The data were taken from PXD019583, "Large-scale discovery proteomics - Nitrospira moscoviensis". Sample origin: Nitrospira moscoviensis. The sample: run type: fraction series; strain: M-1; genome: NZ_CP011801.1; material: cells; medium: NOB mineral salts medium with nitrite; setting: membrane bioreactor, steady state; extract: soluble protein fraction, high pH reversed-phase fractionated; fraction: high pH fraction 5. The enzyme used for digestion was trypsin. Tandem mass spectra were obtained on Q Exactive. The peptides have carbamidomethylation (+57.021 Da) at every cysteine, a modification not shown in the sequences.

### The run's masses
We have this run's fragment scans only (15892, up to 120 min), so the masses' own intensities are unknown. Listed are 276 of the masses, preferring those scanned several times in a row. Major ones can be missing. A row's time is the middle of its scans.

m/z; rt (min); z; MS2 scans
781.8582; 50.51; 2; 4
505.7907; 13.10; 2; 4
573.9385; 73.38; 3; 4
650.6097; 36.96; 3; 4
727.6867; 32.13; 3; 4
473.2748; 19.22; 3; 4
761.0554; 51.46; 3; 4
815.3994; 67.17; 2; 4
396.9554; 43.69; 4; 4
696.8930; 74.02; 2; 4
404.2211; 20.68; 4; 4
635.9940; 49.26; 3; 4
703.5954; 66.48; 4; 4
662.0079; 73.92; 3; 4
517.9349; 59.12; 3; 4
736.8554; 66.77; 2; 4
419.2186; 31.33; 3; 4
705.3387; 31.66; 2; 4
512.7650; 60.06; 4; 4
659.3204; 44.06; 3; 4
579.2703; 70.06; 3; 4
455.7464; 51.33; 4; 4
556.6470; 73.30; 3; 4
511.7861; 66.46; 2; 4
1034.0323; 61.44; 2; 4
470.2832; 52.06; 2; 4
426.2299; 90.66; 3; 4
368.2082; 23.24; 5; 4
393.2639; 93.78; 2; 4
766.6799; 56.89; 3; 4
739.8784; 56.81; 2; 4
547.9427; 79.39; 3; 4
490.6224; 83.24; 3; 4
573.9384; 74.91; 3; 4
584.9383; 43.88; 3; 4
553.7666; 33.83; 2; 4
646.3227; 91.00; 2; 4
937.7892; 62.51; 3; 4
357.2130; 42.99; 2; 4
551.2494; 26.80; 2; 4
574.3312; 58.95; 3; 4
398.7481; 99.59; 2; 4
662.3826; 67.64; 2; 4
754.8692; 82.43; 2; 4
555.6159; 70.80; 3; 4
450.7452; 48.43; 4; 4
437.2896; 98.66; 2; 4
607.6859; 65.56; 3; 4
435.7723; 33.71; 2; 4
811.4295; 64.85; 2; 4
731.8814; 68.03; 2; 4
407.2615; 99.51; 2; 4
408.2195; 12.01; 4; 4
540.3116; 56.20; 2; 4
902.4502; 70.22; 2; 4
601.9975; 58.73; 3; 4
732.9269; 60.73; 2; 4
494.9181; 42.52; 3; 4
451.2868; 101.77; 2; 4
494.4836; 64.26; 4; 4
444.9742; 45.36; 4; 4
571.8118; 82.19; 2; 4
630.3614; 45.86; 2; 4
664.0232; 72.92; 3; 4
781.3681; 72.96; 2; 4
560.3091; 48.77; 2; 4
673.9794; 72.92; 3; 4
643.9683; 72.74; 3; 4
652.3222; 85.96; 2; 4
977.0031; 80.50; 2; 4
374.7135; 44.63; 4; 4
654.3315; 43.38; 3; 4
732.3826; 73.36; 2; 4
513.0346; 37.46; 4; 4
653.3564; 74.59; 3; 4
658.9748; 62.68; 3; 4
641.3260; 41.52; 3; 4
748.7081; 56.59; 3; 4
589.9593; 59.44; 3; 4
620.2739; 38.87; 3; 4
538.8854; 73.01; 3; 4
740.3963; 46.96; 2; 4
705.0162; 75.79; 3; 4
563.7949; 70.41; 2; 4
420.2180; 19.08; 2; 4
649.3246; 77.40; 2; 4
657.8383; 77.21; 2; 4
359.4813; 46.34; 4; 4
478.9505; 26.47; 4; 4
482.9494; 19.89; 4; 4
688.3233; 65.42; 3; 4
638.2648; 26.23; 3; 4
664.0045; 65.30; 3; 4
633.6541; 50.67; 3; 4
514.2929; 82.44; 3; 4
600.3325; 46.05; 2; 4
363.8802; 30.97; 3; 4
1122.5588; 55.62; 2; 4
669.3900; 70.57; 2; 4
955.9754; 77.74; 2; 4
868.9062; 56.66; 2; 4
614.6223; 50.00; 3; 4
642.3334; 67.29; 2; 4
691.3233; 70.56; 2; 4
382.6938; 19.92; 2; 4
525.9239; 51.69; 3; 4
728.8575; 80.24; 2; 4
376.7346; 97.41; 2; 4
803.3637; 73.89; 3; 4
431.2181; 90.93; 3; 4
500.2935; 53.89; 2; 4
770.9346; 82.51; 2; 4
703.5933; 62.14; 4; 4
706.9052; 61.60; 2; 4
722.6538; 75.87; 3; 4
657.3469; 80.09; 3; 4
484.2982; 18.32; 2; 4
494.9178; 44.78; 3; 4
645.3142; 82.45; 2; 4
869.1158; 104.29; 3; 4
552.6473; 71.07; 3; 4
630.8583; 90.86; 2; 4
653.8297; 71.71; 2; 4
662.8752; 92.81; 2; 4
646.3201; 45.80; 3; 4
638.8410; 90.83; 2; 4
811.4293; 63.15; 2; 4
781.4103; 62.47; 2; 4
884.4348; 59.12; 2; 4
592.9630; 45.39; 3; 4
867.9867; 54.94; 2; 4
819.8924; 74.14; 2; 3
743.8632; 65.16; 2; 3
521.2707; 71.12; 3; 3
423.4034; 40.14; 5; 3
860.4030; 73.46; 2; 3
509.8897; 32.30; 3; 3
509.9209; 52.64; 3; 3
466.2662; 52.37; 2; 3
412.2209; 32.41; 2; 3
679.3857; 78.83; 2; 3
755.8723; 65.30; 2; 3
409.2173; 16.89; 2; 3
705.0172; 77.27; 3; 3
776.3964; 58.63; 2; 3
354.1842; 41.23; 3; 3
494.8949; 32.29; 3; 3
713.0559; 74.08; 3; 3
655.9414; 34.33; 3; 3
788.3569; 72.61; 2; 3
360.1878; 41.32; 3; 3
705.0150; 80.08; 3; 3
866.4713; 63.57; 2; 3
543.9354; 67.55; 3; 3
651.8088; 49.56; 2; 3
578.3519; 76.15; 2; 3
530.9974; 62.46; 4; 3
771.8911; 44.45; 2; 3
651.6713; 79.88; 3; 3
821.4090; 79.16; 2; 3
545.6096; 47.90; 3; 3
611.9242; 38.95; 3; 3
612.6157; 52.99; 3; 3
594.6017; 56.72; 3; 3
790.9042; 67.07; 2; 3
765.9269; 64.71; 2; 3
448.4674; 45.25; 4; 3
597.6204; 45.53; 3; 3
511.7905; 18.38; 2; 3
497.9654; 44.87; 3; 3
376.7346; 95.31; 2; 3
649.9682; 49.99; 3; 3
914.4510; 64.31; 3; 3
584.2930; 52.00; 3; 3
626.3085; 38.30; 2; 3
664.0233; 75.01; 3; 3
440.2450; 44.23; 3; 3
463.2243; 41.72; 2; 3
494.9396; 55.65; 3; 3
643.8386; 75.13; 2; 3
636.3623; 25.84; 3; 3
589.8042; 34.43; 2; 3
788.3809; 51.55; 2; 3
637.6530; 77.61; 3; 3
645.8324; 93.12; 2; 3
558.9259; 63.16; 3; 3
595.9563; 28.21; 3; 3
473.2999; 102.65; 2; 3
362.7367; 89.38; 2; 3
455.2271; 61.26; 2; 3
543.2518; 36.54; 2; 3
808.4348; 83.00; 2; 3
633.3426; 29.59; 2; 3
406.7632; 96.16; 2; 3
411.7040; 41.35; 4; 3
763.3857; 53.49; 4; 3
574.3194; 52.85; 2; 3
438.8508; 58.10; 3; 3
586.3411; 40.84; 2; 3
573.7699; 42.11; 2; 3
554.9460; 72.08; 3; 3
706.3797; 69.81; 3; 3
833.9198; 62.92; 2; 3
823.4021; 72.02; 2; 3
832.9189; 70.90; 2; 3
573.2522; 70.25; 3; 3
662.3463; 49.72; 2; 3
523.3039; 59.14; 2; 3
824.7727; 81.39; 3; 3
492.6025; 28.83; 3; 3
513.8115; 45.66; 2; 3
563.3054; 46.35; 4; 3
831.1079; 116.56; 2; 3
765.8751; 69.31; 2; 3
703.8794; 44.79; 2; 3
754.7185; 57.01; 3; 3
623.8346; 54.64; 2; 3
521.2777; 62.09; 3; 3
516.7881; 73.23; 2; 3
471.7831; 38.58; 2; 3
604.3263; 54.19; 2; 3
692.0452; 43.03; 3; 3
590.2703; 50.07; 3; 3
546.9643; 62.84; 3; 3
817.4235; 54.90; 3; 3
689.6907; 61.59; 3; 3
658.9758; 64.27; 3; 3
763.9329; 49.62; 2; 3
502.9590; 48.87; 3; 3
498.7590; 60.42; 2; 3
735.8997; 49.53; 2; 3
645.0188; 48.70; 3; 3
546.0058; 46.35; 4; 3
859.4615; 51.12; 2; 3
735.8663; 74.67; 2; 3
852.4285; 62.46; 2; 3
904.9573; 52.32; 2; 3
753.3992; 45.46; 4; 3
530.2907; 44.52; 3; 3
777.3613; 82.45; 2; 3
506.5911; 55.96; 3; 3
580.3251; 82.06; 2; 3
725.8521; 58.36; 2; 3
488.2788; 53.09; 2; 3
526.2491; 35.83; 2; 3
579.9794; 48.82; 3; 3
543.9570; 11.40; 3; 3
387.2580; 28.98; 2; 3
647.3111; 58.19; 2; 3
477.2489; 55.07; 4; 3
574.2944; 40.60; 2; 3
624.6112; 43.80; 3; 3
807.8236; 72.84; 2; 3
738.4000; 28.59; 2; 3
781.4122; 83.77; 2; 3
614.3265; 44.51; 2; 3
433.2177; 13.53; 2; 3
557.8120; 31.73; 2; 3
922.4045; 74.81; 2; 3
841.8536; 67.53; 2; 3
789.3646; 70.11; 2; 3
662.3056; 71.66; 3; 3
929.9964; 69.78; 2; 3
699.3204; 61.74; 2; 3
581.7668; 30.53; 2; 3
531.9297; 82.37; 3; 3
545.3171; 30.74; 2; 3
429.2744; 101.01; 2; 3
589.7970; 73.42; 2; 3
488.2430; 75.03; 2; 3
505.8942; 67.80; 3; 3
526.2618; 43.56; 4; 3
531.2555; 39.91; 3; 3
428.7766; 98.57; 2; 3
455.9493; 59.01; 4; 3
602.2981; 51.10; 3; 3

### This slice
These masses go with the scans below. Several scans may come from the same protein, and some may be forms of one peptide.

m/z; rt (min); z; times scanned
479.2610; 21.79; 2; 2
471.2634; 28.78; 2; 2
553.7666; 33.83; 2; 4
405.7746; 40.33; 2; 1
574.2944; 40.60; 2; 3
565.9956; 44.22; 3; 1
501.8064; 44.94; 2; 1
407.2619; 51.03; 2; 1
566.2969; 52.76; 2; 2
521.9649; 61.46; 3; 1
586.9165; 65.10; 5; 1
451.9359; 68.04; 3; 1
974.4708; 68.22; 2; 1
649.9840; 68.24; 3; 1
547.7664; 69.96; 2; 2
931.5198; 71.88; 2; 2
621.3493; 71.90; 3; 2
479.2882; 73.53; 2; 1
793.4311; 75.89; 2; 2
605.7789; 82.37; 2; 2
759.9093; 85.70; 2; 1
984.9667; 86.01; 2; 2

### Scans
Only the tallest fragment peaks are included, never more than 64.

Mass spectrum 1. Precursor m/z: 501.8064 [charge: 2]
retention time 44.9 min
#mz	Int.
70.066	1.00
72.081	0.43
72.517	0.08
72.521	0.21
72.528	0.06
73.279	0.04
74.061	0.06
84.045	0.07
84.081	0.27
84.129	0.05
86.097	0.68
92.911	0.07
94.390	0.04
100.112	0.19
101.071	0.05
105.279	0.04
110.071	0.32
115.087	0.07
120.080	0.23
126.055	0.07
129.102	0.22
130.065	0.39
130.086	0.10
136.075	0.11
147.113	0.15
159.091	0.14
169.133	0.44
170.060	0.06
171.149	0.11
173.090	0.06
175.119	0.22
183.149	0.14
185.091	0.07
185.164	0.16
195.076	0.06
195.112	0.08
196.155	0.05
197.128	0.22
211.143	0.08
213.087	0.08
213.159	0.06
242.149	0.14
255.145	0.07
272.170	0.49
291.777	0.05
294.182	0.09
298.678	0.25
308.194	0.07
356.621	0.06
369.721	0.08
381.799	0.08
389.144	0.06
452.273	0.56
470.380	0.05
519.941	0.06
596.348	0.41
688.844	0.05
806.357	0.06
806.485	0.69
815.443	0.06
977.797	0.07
Assignment: VPPLPAGVPR (prob. 99%)
Protein: Chaperone protein DnaK (dnaK, A0A0K2GIK4)
Annotated peaks: Imm-P at 70.066; Imm-V at 72.081; Imm-L/I at 86.097; a2 at 169.133; y1 at 175.119; int. PL-CO at 183.149; int. PP at 195.112; b2 at 197.128; int. PL at 211.143; y2-NH3 at 255.145; y2 at 272.170; b3 at 294.182; y6 2+ at 298.678; int. PPL at 308.194; y9 2+ at 452.273; y6 at 596.348; y8 at 806.485

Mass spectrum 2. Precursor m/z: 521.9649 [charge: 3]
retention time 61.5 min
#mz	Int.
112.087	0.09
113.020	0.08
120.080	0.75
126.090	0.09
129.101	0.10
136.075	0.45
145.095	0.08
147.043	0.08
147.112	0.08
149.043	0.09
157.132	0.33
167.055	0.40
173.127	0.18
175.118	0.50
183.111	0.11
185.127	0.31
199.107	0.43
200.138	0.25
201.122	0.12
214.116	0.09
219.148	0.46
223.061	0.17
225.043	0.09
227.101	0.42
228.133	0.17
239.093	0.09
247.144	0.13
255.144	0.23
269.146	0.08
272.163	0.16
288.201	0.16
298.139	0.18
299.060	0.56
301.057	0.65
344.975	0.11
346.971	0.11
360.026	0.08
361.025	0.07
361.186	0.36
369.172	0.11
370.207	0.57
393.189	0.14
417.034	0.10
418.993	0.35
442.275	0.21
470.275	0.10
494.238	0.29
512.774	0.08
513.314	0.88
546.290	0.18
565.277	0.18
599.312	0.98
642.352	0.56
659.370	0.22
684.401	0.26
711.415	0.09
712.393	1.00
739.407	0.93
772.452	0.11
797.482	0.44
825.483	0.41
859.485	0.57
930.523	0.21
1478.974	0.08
Assignment: ARIEELIPEAAVPR (prob. 99%)
Protein: DNA2/NAM7 helicase helicase domain-containing protein (NITMOv2_0128, A0A0K2G6J9)
Annotated peaks: Imm-R-NH3 at 112.087; y1 at 175.118; y2-NH3 at 255.144; int. PEA at 298.139; int. PEAA at 369.172; y7 2+ at 370.207; y4 at 442.275; b4 at 470.275; y5 at 513.314; b5 at 599.312; y6 at 642.352; a6 at 684.401; b6 at 712.393; y7 at 739.407; a7 at 797.482; b7 at 825.483

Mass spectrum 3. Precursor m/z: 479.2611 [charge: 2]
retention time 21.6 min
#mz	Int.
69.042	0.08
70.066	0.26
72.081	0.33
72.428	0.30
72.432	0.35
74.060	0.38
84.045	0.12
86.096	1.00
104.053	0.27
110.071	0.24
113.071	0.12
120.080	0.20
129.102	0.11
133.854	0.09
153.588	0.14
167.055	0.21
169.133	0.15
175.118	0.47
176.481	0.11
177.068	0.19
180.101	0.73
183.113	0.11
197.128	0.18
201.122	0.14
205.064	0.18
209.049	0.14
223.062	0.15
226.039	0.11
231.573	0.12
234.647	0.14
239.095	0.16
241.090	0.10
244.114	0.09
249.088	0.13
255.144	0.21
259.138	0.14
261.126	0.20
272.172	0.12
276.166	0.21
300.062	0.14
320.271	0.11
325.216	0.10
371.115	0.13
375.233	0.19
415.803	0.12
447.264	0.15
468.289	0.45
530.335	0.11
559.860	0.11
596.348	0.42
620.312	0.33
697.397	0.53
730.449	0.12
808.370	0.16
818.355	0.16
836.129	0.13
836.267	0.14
Assignment: IM[Oxidation]TGAPVPR (prob. 99%)
Protein: Molybdopterin molybdenumtransferase (moeA, A0A0K2GGH8)
Annotated peaks: Imm-P at 70.066; Imm-V at 72.081; Imm-T at 74.060; Imm-L/I at 86.096; Imm-M at 104.053; y1 at 175.118; b2-CH4SO at 197.128; y4 2+ at 234.647; y2-NH3 at 255.144; b2 at 261.126; y2 at 272.172; p-CH4SO 2+ at 447.264; y4 at 468.289; y6 at 596.348; y7 at 697.397

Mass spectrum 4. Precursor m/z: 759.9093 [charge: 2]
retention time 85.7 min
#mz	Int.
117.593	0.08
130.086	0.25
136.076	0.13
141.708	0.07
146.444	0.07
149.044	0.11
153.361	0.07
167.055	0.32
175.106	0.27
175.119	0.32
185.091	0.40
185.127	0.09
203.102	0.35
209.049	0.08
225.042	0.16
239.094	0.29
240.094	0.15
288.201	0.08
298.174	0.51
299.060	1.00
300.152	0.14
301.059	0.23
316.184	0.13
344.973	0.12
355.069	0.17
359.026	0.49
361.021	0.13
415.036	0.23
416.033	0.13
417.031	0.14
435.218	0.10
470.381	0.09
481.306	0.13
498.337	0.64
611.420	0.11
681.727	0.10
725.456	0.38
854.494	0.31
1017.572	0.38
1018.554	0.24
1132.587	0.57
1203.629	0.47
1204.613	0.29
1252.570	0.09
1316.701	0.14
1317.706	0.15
Assignment: TTLADYENLPLLR (prob. 99%)
Protein: DNA2/NAM7 helicase helicase domain-containing protein (NITMOv2_0128, A0A0K2G6J9)
Annotated peaks: Imm-Y at 136.076; a2 at 175.106; y1 at 175.119; b2-H2O at 185.091; int. LA at 185.127; b2 at 203.102; y2 at 288.201; b3-H2O at 298.174; int. LAD at 300.152; b3 at 316.184; y4-NH3 at 481.306; y4 at 498.337; y5 at 611.420; y6 at 725.456; y7 at 854.494; y8 at 1017.572; y9 at 1132.587; y10 at 1203.629; y11 at 1316.701; y11 13C at 1317.706

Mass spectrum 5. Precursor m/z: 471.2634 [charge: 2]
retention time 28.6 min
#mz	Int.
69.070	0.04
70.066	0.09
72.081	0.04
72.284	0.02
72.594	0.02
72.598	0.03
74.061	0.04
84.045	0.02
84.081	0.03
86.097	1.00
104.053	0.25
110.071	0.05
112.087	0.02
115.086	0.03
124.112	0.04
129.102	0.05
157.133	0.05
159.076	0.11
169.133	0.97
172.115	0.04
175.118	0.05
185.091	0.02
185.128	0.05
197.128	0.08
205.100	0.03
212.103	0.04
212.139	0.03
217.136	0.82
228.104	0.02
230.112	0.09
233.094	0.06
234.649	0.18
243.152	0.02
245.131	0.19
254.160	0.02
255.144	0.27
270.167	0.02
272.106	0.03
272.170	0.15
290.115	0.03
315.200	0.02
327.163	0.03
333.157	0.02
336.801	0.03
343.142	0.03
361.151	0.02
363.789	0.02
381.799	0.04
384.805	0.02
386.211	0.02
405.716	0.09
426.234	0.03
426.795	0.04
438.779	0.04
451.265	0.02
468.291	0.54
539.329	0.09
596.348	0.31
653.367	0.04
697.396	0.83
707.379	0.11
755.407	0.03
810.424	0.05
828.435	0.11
Against scan 3, the neutral mass is about 16.00 Da lighter. Recurring here: that scan's y1, y2, y4, y4 2+, y6 and y7. Shifted by that mass: that scan's b2 to 245.131.
Assignment: IMTGAPVPR (prob. 99%)
Protein: Molybdopterin molybdenumtransferase (moeA, A0A0K2GGH8)
Annotated peaks: Imm-P at 70.066; Imm-V at 72.081; Imm-T at 74.061; Imm-L/I at 86.097; Imm-M at 104.053; Imm-R-NH3 at 112.087; int. TG at 159.076; int. PV-CO at 169.133; y1 at 175.118; int. PV at 197.128; int. MT-CO at 205.100; int. TGA-H2O at 212.103; a2 at 217.136; int. TGA at 230.112; int. MT at 233.094; y4 2+ at 234.649; b2 at 245.131; y2-H2O at 254.160; y2-NH3 at 255.144; y5 2+ at 270.167; int. MTG-H2O at 272.106; y2 at 272.170; int. MTG at 290.115; int. TGAP at 327.163; int. MTGA at 361.151; y8-H2O 2+ at 405.716; y4-NH3 at 451.265; y4 at 468.291; y5 at 539.329; y6 at 596.348; y7 at 697.396; y8-H2O at 810.424; y8 at 828.435

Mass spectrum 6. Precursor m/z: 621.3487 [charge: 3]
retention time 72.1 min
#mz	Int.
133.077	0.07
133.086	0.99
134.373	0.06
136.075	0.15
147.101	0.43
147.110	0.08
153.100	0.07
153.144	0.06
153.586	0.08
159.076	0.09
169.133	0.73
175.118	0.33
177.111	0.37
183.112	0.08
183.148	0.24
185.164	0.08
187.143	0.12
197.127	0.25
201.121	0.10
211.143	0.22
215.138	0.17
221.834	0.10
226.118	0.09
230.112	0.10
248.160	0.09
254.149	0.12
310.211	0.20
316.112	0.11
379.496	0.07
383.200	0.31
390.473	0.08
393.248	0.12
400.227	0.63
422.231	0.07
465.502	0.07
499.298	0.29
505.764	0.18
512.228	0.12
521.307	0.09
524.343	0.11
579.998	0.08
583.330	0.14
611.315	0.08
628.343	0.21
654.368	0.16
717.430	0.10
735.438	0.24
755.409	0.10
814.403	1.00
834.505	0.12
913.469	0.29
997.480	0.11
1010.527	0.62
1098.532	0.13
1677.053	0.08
Assignment: AGTPIVTLVPVGEEVPQR (prob. 90%)
Protein: Prevent-host-death family protein (NITMOv2_2773, A0A0K2GEZ0)
Annotated peaks: int. GT at 159.076; int. VP-CO at 169.133; y1 at 175.118; int. VT-H2O at 183.112; int. PI-CO at 183.148; int. TL-CO at 187.143; int. VP at 197.127; int. VT at 201.121; int. PI at 211.143; int. TL at 215.138; int. PQ at 226.118; b3 at 230.112; int. PVG at 254.149; int. PIV at 310.211; int. GEE at 316.112; y3-NH3 at 383.200; y3 at 400.227; y4 at 499.298; y9 2+ at 505.764; b6-H2O at 521.307; int. PIVTL at 524.343; y5-NH3 at 611.315; y5 at 628.343; b8-H2O at 735.438; y7 at 814.403; b9-H2O at 834.505; y8 at 913.469; y9 at 1010.527

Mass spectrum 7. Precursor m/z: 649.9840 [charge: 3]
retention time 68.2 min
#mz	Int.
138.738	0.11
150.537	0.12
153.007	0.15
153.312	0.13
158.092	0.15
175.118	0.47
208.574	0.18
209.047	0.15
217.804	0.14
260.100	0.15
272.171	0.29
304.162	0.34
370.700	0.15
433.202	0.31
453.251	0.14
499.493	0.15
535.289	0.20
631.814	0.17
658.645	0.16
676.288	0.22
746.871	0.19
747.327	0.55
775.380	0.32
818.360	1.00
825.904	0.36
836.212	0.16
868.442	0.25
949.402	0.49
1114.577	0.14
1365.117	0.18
Assignment: QLQSLTSQLMAAQDEER (prob. 90%)
Protein: Oxygen sensor histidine kinase NreB (NITMOv2_4037, A0A0K2GHM4)
Annotated peaks: y1-NH3 at 158.092; y1 at 175.118; y2 at 304.162; y3 at 433.202; y5 at 676.288; y6 at 747.327; y7 at 818.360; b8-H2O at 868.442; y8 at 949.402

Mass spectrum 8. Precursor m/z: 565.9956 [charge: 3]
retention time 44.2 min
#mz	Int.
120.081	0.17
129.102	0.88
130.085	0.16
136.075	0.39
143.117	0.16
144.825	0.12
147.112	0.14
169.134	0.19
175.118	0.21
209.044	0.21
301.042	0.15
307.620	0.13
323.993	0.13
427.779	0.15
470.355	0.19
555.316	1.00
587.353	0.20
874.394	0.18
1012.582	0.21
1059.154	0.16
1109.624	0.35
Assignment: KVYPVPPAIDKEIAR (prob. 60%)
Protein: Adenosylhomocysteinase (ahcY, A0A0K2G8F8), if the peptide is right
Annotated peaks: Imm-Y at 136.075; y1 at 175.118; y10 2+ at 555.316; b5 at 587.353; y9 at 1012.582; y10 at 1109.624

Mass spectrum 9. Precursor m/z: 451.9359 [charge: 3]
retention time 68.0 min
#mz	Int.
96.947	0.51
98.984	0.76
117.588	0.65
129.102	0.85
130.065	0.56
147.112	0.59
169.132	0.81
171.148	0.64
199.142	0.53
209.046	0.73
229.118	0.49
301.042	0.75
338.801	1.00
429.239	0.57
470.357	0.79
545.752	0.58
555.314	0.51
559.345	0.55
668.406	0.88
Assignment: VVLDATPVLGLEK (prob. 90%)
Protein: Molybdopterin molybdenumtransferase (moeA, A0A0K2GGH8)
Annotated peaks: y1-H2O at 129.102; y1 at 147.112; a2 at 171.148; b2 at 199.142; y4-NH3 at 429.239; y5 at 559.345

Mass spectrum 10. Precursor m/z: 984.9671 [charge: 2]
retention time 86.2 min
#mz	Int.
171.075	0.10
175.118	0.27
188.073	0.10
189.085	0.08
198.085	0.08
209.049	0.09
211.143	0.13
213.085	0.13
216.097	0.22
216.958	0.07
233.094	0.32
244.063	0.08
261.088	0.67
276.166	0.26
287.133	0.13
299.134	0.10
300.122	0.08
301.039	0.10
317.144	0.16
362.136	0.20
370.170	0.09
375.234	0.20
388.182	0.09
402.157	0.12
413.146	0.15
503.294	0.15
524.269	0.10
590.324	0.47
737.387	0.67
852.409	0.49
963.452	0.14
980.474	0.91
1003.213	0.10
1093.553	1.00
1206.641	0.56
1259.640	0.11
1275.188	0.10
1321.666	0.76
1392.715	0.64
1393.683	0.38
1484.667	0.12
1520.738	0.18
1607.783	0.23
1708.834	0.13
Assignment: METSQADLLQDFSQVTR (prob. 99%)
Protein: Uncharacterized protein (NITMOv2_4574, A0A0K2GK18)
Annotated peaks: int. TS-H2O at 171.075; y1 at 175.118; int. TS at 189.085; int. SQ-H2O at 198.085; int. SQ at 216.097; a2 at 233.094; b2 at 261.088; y2 at 276.166; int. SQA at 287.133; int. TSQ-H2O at 299.134; int. TSQ at 317.144; b3 at 362.136; y3 at 375.234; int. TSQA at 388.182; int. SQAD at 402.157; y4 at 503.294; y5 at 590.324; y6 at 737.387; y7 at 852.409; y8-NH3 at 963.452; y8 at 980.474; y9 at 1093.553; y10 at 1206.641; y11 at 1321.666; y12 at 1392.715; y13 at 1520.738; y14 at 1607.783; y15 at 1708.834

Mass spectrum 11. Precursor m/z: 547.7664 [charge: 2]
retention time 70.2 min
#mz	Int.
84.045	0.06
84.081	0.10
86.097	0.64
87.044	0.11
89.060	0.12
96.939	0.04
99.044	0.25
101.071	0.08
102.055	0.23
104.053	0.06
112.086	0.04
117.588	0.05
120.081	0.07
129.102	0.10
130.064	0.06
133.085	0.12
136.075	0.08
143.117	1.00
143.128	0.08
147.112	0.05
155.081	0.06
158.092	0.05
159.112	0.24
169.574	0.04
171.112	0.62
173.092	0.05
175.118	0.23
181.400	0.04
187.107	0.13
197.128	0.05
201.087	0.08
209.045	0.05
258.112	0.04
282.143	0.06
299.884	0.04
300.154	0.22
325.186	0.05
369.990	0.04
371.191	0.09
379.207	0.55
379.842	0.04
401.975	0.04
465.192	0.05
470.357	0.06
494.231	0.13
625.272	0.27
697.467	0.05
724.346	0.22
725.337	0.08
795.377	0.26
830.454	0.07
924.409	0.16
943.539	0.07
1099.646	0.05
Assignment: GLEAVMDGFR (prob. 99%)
Protein: Adenosylhomocysteinase (ahcY, A0A0K2G8F8)
Annotated peaks: Imm-E-H2O at 84.045; Imm-L/I at 86.097; Imm-E at 102.055; Imm-M at 104.053; Imm-R-NH3 at 112.086; Imm-F at 120.081; a2 at 143.117; y1-NH3 at 158.092; b2 at 171.112; int. EA-CO at 173.092; y1 at 175.118; int. EA at 201.087; b3-H2O at 282.143; b3 at 300.154; b4 at 371.191; y3 at 379.207; y4 at 494.231; y5 at 625.272; y6 at 724.346; y7 at 795.377

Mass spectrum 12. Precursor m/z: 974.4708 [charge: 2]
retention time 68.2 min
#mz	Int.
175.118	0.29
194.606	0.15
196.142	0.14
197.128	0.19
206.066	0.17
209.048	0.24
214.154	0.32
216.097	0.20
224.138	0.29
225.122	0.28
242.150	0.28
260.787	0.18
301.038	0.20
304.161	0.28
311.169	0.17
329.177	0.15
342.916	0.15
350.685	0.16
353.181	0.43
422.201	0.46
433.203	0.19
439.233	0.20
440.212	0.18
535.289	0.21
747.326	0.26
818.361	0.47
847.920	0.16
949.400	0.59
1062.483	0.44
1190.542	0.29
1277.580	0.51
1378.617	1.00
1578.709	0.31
The same neutral mass as scan 7, at another charge and at about the same time. The peaks in common include that scan's y1, y2, y3, y6, y7 and y8.
Assignment: QLQSLTSQLMAAQDEER (prob. 99%)
Protein: Oxygen sensor histidine kinase NreB (NITMOv2_4037, A0A0K2GHM4)
Annotated peaks: y1 at 175.118; a2 at 214.154; int. QS at 216.097; b2-H2O at 224.138; b2-NH3 at 225.122; b2 at 242.150; y2 at 304.161; b3-NH3 at 353.181; y3 at 433.203; b4-H2O at 439.233; b4-NH3 at 440.212; y6 at 747.326; y7 at 818.361; y8 at 949.400; y9 at 1062.483; y10 at 1190.542; y11 at 1277.580; y12 at 1378.617

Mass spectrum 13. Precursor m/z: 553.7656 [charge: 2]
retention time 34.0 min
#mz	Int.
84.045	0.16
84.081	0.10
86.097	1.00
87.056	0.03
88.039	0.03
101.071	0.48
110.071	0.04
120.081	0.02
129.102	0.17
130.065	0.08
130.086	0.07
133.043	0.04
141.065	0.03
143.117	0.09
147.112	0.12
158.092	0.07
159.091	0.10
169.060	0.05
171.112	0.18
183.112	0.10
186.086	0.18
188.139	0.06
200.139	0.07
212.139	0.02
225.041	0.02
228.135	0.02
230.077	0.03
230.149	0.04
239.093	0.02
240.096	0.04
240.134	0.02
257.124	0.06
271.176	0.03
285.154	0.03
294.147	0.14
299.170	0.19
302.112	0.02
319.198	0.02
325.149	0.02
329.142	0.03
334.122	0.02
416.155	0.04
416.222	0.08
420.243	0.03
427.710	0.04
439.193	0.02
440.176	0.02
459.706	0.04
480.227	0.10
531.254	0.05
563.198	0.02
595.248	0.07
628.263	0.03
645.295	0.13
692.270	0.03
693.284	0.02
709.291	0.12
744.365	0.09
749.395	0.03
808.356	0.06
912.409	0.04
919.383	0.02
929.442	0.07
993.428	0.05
Assignment: LGQVNDWM[Oxidation]K (prob. 99%)
Protein: ATP-citrate lyase, beta subunit (aclB, A0A0K2G827)
Annotated peaks: Imm-Q-NH3 at 84.045; Imm-K-NH3 at 84.081; Imm-L/I at 86.097; Imm-N at 87.056; Imm-D at 88.039; Imm-Q at 101.071; y1-H2O at 129.102; y1-NH3 at 130.086; a2 at 143.117; y1 at 147.112; int. GQ-CO at 158.092; Imm-W at 159.091; b2 at 171.112; int. GQ at 186.086; int. QV-CO at 200.139; int. QV at 228.135; int. ND at 230.077; y2-CH4SO at 230.149; a3 at 271.176; int. GQV at 285.154; y2 at 294.147; b3 at 299.170; int. DW at 302.112; int. VND at 329.142; int. WM[Oxidation] at 334.122; int. NDW at 416.155; y7-H2O 2+ at 459.706; y3 at 480.227; y4-CH4SO at 531.254; y4 at 595.248; y5-CH4SO at 645.295; y5-NH3 at 692.270; y5 at 709.291; y6-CH4SO at 744.365; y6 at 808.356; y7-NH3 at 919.383; y8-CH4SO at 929.442; y8 at 993.428

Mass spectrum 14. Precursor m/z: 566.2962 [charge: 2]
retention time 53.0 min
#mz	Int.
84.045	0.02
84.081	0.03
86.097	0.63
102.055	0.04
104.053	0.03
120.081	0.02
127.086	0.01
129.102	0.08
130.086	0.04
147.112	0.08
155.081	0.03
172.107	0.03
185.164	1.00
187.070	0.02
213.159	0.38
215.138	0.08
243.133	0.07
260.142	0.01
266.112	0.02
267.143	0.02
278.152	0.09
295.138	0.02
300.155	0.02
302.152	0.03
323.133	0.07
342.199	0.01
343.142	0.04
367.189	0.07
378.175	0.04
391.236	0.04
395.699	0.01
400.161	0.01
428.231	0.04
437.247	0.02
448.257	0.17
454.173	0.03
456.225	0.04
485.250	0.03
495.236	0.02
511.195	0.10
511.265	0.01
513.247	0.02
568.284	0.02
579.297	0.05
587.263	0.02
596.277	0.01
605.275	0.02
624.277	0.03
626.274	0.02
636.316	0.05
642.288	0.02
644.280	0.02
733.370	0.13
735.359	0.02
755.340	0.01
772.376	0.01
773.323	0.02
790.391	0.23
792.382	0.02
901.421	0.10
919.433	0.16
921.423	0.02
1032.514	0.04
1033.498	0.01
Assignment: VLEGPGMGLMK (prob. 99%)
Protein: ATP-citrate lyase, beta subunit (aclB, A0A0K2G827)
Annotated peaks: Imm-E-H2O at 84.045; Imm-K-NH3 at 84.081; Imm-L/I at 86.097; Imm-E at 102.055; Imm-M at 104.053; int. GP-CO at 127.086; y1-H2O at 129.102; y1-NH3 at 130.086; y1 at 147.112; int. GP at 155.081; a2 at 185.164; int. EG at 187.070; b2 at 213.159; int. LE-CO at 215.138; int. LE at 243.133; y2-H2O at 260.142; y2 at 278.152; int. LEG at 300.155; int. MGL at 302.152; b3 at 342.199; int. GPGM at 343.142; y7 2+ at 367.189; y3 at 391.236; y8 2+ at 395.699; y4 at 448.257; int. PGMGL at 456.225; y5 at 579.297; int. PGMGLM at 587.263; y6 at 636.316; y7 at 733.370; y8 at 790.391; y9-H2O at 901.421; y9 at 919.433; y10 at 1032.514

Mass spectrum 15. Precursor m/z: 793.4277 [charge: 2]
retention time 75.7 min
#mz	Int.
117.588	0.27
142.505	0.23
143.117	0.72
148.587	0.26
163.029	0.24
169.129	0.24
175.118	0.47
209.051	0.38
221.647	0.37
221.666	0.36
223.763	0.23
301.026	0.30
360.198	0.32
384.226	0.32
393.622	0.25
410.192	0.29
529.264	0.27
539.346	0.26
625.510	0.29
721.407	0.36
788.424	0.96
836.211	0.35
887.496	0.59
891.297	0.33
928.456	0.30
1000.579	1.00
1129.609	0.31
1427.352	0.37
Assignment: AVDSGGVLVSEVLANR (prob. 90%)
Protein: Putative ABC transporter, permease component (NITMOv2_0969, A0A0K2G8X3)
Annotated peaks: a2 at 143.117; y1 at 175.118; y3 at 360.198; y7 at 788.424; y8 at 887.496; y9 at 1000.579

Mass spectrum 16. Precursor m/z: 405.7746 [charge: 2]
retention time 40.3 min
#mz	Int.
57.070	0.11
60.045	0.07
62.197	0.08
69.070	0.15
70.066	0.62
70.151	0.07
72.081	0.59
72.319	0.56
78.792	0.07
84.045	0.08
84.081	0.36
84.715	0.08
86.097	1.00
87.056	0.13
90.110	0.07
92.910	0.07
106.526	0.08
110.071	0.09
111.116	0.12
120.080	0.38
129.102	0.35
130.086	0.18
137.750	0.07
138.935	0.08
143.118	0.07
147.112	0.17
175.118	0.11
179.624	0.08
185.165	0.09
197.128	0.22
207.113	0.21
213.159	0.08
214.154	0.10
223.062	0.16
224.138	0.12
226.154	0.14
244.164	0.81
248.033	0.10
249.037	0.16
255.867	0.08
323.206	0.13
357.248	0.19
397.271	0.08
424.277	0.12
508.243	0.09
Assignment: QLVILPK (prob. 75%)
Protein: Putative Ferredoxin reductase (NITMOv2_4316, A0A0K2GJ76), if the peptide is right
Annotated peaks: Imm-P at 70.066; Imm-V at 72.081; Imm-Q-NH3 at 84.045; Imm-K-NH3 at 84.081; Imm-L/I at 86.097; y1-H2O at 129.102; y1-NH3 at 130.086; y1 at 147.112; int. LV-CO at 185.165; int. LV at 213.159; a2 at 214.154; b2-H2O at 224.138; y2-H2O at 226.154; y2 at 244.164; b3-H2O at 323.206; y3 at 357.248

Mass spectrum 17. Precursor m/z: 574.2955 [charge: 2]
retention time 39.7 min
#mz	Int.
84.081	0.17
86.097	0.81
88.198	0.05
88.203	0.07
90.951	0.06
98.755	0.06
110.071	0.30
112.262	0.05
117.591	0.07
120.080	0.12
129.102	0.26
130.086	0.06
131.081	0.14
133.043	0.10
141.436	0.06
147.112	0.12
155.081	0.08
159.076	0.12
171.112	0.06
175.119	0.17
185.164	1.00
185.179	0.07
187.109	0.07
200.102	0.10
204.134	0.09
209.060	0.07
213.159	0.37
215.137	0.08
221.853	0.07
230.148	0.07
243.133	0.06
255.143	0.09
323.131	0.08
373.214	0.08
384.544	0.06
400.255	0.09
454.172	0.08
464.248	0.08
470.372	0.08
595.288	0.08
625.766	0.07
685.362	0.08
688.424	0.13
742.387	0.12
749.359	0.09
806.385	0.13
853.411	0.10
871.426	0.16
Against scan 14, the neutral mass is about 16.00 Da heavier. Shared peaks include that scan's b2 and y1. Moved by the same mass: scan 14's y4 to 464.248, y5 to 595.288, y7 to 749.359, y8 to 806.385.
Assignment: VLEGPGMGLM[Oxidation]K (prob. 90%); alternatively VLEGPGM[Oxidation]GLMK (prob. 5%)
Protein: ATP-citrate lyase, beta subunit (aclB, A0A0K2G827)
Annotated peaks (top candidate): Imm-K-NH3 at 84.081; Imm-L/I at 86.097; y1-H2O at 129.102; y1-NH3 at 130.086; y1 at 147.112; int. GP at 155.081; int. GL at 171.112; a2 at 185.164; b2 at 213.159; int. LE-CO at 215.137; y2-CH4SO at 230.148; int. LE at 243.133; y4-CH4SO at 400.255; y4 at 464.248; y5 at 595.288; y7-CH4SO at 685.362; y8-CH4SO at 742.387; y7 at 749.359; y8 at 806.385; y9-CH4SO at 871.426

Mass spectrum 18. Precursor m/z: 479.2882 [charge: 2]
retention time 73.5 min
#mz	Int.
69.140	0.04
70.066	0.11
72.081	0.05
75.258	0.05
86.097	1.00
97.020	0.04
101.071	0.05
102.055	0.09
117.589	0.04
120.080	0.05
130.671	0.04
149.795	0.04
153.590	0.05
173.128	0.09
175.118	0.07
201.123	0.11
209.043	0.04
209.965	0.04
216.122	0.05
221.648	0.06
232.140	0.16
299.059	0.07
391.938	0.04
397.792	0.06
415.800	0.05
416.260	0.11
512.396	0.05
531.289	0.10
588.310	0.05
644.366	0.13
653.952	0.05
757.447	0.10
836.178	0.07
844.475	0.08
Assignment: ISILDALGR (prob. 99%)
Protein: Molybdopterin molybdenumtransferase (moeA, A0A0K2GGH8)
Annotated peaks: Imm-L/I at 86.097; a2 at 173.128; y1 at 175.118; b2 at 201.123; y2 at 232.140; y4 at 416.260; y5 at 531.289; y6 at 644.366; y7 at 757.447; y8 at 844.475

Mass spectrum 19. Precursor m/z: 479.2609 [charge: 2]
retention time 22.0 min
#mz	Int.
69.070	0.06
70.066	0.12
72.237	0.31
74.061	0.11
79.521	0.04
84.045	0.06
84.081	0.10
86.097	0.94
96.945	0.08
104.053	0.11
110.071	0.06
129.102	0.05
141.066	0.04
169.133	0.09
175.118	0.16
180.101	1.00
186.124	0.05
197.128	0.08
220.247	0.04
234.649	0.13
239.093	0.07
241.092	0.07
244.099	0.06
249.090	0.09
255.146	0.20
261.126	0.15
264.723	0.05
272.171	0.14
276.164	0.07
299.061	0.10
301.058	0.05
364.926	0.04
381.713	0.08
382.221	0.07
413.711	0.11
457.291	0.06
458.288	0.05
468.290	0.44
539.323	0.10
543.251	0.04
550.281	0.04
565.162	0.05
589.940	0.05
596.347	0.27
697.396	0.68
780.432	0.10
The same precursor as scan 3 and at about the same time. Shared peaks include that scan's b2, y1, y2, y4, y4 2+, y6 and y7.
Assignment: IM[Oxidation]TGAPVPR (prob. 99%)
Protein: Molybdopterin molybdenumtransferase (moeA, A0A0K2GGH8)
Annotated peaks: Imm-P at 70.066; Imm-T at 74.061; Imm-L/I at 86.097; Imm-M at 104.053; y1 at 175.118; b2-CH4SO at 197.128; y4 2+ at 234.649; int. M[Oxidation]T at 249.090; y2-NH3 at 255.146; b2 at 261.126; y2 at 272.171; y8-H2O 2+ at 413.711; y4 at 468.290; y5 at 539.323; y6 at 596.347; y7 at 697.396; y8-CH4SO at 780.432

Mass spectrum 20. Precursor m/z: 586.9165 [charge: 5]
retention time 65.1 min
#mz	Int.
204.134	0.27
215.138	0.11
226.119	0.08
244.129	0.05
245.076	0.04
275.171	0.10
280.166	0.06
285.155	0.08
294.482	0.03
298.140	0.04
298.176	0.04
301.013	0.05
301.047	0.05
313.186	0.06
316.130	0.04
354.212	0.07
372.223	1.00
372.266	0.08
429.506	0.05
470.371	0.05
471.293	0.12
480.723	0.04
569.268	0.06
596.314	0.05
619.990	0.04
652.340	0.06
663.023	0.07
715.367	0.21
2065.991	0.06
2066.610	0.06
Assignment: WEDIKQEHAIQKPVTLSVIEDVPAGK (prob. 90%)
Protein: Molybdopterin molybdenumtransferase (moeA, A0A0K2GGH8)
Annotated peaks: y2 at 204.134; int. TL at 215.138; int. PAG at 226.119; int. ED at 245.076; y3 at 275.171; int. PVT-H2O at 280.166; y6-NH3 2+ at 285.155; int. PVT at 298.176; int. AIQ at 313.186; b2 at 316.130; y4-H2O at 354.212; y4 at 372.223; y5 at 471.293; b9 2+ at 569.268; y7 at 715.367

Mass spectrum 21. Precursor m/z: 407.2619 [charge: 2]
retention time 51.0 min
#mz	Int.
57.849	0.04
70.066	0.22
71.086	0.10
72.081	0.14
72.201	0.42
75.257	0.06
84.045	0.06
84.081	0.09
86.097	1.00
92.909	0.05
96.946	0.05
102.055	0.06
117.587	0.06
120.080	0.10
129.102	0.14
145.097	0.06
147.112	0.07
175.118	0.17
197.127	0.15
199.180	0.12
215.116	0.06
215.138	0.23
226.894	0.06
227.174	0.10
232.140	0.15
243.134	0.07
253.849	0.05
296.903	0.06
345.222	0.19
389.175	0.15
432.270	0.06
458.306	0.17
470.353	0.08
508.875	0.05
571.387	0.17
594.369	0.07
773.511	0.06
Assignment: ELLLIGR (prob. 99%)
Protein: Putative Ferredoxin reductase (NITMOv2_4316, A0A0K2GJ76)
Annotated peaks: Imm-E-H2O at 84.045; Imm-L/I at 86.097; a1 at 102.055; y1 at 175.118; int. LL-CO at 199.180; a2 at 215.138; int. LL at 227.174; y2 at 232.140; b2 at 243.134; y3 at 345.222; y4 at 458.306; y5 at 571.387

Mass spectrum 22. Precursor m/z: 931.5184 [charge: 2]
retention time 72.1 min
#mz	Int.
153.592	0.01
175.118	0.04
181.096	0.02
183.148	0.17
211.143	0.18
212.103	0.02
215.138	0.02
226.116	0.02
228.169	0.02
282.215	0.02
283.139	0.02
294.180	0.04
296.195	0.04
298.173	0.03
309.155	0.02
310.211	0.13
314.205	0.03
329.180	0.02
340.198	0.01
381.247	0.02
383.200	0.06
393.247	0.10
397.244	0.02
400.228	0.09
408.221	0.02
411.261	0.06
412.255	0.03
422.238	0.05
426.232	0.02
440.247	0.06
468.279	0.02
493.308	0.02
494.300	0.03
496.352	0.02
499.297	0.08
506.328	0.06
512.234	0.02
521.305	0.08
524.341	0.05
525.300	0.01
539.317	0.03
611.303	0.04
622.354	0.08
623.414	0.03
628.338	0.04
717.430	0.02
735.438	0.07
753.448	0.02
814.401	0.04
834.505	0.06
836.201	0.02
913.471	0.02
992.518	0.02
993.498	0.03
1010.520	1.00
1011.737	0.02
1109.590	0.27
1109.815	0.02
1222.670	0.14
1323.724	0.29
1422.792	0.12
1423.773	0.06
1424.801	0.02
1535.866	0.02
Same neutral mass as scan 6, in a different charge state and at about the same time. Shared peaks include scan 6's y1, y3, y4, y5, y7, y8 and y9.
Assignment: AGTPIVTLVPVGEEVPQR (prob. 99%)
Protein: Prevent-host-death family protein (NITMOv2_2773, A0A0K2GEZ0)
Annotated peaks: y1 at 175.118; int. PI-CO at 183.148; int. PI at 211.143; b3-H2O at 212.103; int. TL at 215.138; int. PQ at 226.116; int. VPV at 296.195; b4-H2O at 309.155; int. PIV at 310.211; int. IVT at 314.205; y3-NH3 at 383.200; y3 at 400.228; int. TPIV at 411.261; a5 at 412.255; b5-H2O at 422.238; b5 at 440.247; y4 at 499.297; int. PVGEE at 512.234; b6-H2O at 521.305; int. PIVTL at 524.341; b6 at 539.317; y5-NH3 at 611.303; b7-H2O at 622.354; int. PIVTLV at 623.414; y5 at 628.338; b8-H2O at 735.438; b8 at 753.448; y7 at 814.401; b9-H2O at 834.505; y8 at 913.471; y9-H2O at 992.518; y9-NH3 at 993.498; y9 at 1010.520; y10 at 1109.590; y11 at 1222.670; y12 at 1323.724; y13 at 1422.792; y14 at 1535.866

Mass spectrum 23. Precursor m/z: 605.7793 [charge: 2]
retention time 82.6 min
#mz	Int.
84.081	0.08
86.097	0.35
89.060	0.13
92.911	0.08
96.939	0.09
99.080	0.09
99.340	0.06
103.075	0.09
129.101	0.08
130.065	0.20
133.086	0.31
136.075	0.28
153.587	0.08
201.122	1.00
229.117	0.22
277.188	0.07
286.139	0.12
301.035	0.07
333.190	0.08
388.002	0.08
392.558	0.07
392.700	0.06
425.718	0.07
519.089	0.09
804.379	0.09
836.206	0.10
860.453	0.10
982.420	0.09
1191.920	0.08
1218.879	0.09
Assignment: DLGAEMNFWK (prob. 90%)
Protein: Molybdopterin molybdenumtransferase (moeA, A0A0K2GGH8)
Annotated peaks: Imm-K-NH3 at 84.081; Imm-L/I at 86.097; y1-H2O at 129.101; a2 at 201.122; b2 at 229.117; b3 at 286.139; y2 at 333.190

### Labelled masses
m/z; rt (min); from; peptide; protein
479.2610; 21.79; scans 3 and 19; IM[Oxidation]TGAPVPR; moeA
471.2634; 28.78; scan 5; IMTGAPVPR; moeA
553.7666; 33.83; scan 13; LGQVNDWM[Oxidation]K; aclB
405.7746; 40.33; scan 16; QLVILPK (uncertain); Putative Ferredoxin reductase (A0A0K2GJ76), if the peptide is right
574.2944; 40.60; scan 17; VLEGPGMGLM[Oxidation]K (site uncertain); aclB
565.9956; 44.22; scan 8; KVYPVPPAIDKEIAR (uncertain); ahcY, if the peptide is right
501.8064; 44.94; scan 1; VPPLPAGVPR; dnaK
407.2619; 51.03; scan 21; ELLLIGR; Putative Ferredoxin reductase (A0A0K2GJ76)
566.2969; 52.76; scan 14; VLEGPGMGLMK; aclB
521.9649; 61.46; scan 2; ARIEELIPEAAVPR; DNA2/NAM7 helicase helicase domain-containing protein (A0A0K2G6J9)
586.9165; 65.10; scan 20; WEDIKQEHAIQKPVTLSVIEDVPAGK; moeA
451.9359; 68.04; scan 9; VVLDATPVLGLEK; moeA
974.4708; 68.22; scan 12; QLQSLTSQLMAAQDEER; Oxygen sensor histidine kinase NreB (A0A0K2GHM4)
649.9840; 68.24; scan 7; QLQSLTSQLMAAQDEER; Oxygen sensor histidine kinase NreB (A0A0K2GHM4)
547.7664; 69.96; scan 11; GLEAVMDGFR; ahcY
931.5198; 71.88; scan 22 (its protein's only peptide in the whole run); AGTPIVTLVPVGEEVPQR; Prevent-host-death family protein (A0A0K2GEZ0) (rests on one peptide)
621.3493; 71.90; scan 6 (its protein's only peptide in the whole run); AGTPIVTLVPVGEEVPQR; Prevent-host-death family protein (A0A0K2GEZ0) (rests on one peptide)
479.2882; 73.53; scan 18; ISILDALGR; moeA
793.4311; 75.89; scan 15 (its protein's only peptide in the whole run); AVDSGGVLVSEVLANR; Putative ABC transporter, permease component (A0A0K2G8X3) (rests on one peptide)
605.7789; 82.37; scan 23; DLGAEMNFWK; moeA
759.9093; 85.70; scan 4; TTLADYENLPLLR; DNA2/NAM7 helicase helicase domain-containing protein (A0A0K2G6J9)
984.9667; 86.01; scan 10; METSQADLLQDFSQVTR; Uncharacterized protein (A0A0K2GK18)

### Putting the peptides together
- Scans 2 and 4: 2 peptides of DNA2/NAM7 helicase helicase domain-containing protein (NITMOv2_0128, A0A0K2G6J9). These scans cover residues 308-320 and 357-370 of its 485 residues.
- Scans 3, 5, 9, 18, 19, 20 and 23: 5 peptides of Molybdopterin molybdenumtransferase (moeA, A0A0K2GGH8). These scans cover residues 19-40, 67-92, 106-114 and 274-283 of its 432 residues.
- Scans 13, 14 and 17: 2 peptides of ATP-citrate lyase, beta subunit (aclB, A0A0K2G827). These scans cover residues 4-14 and 35-43 of its 398 residues.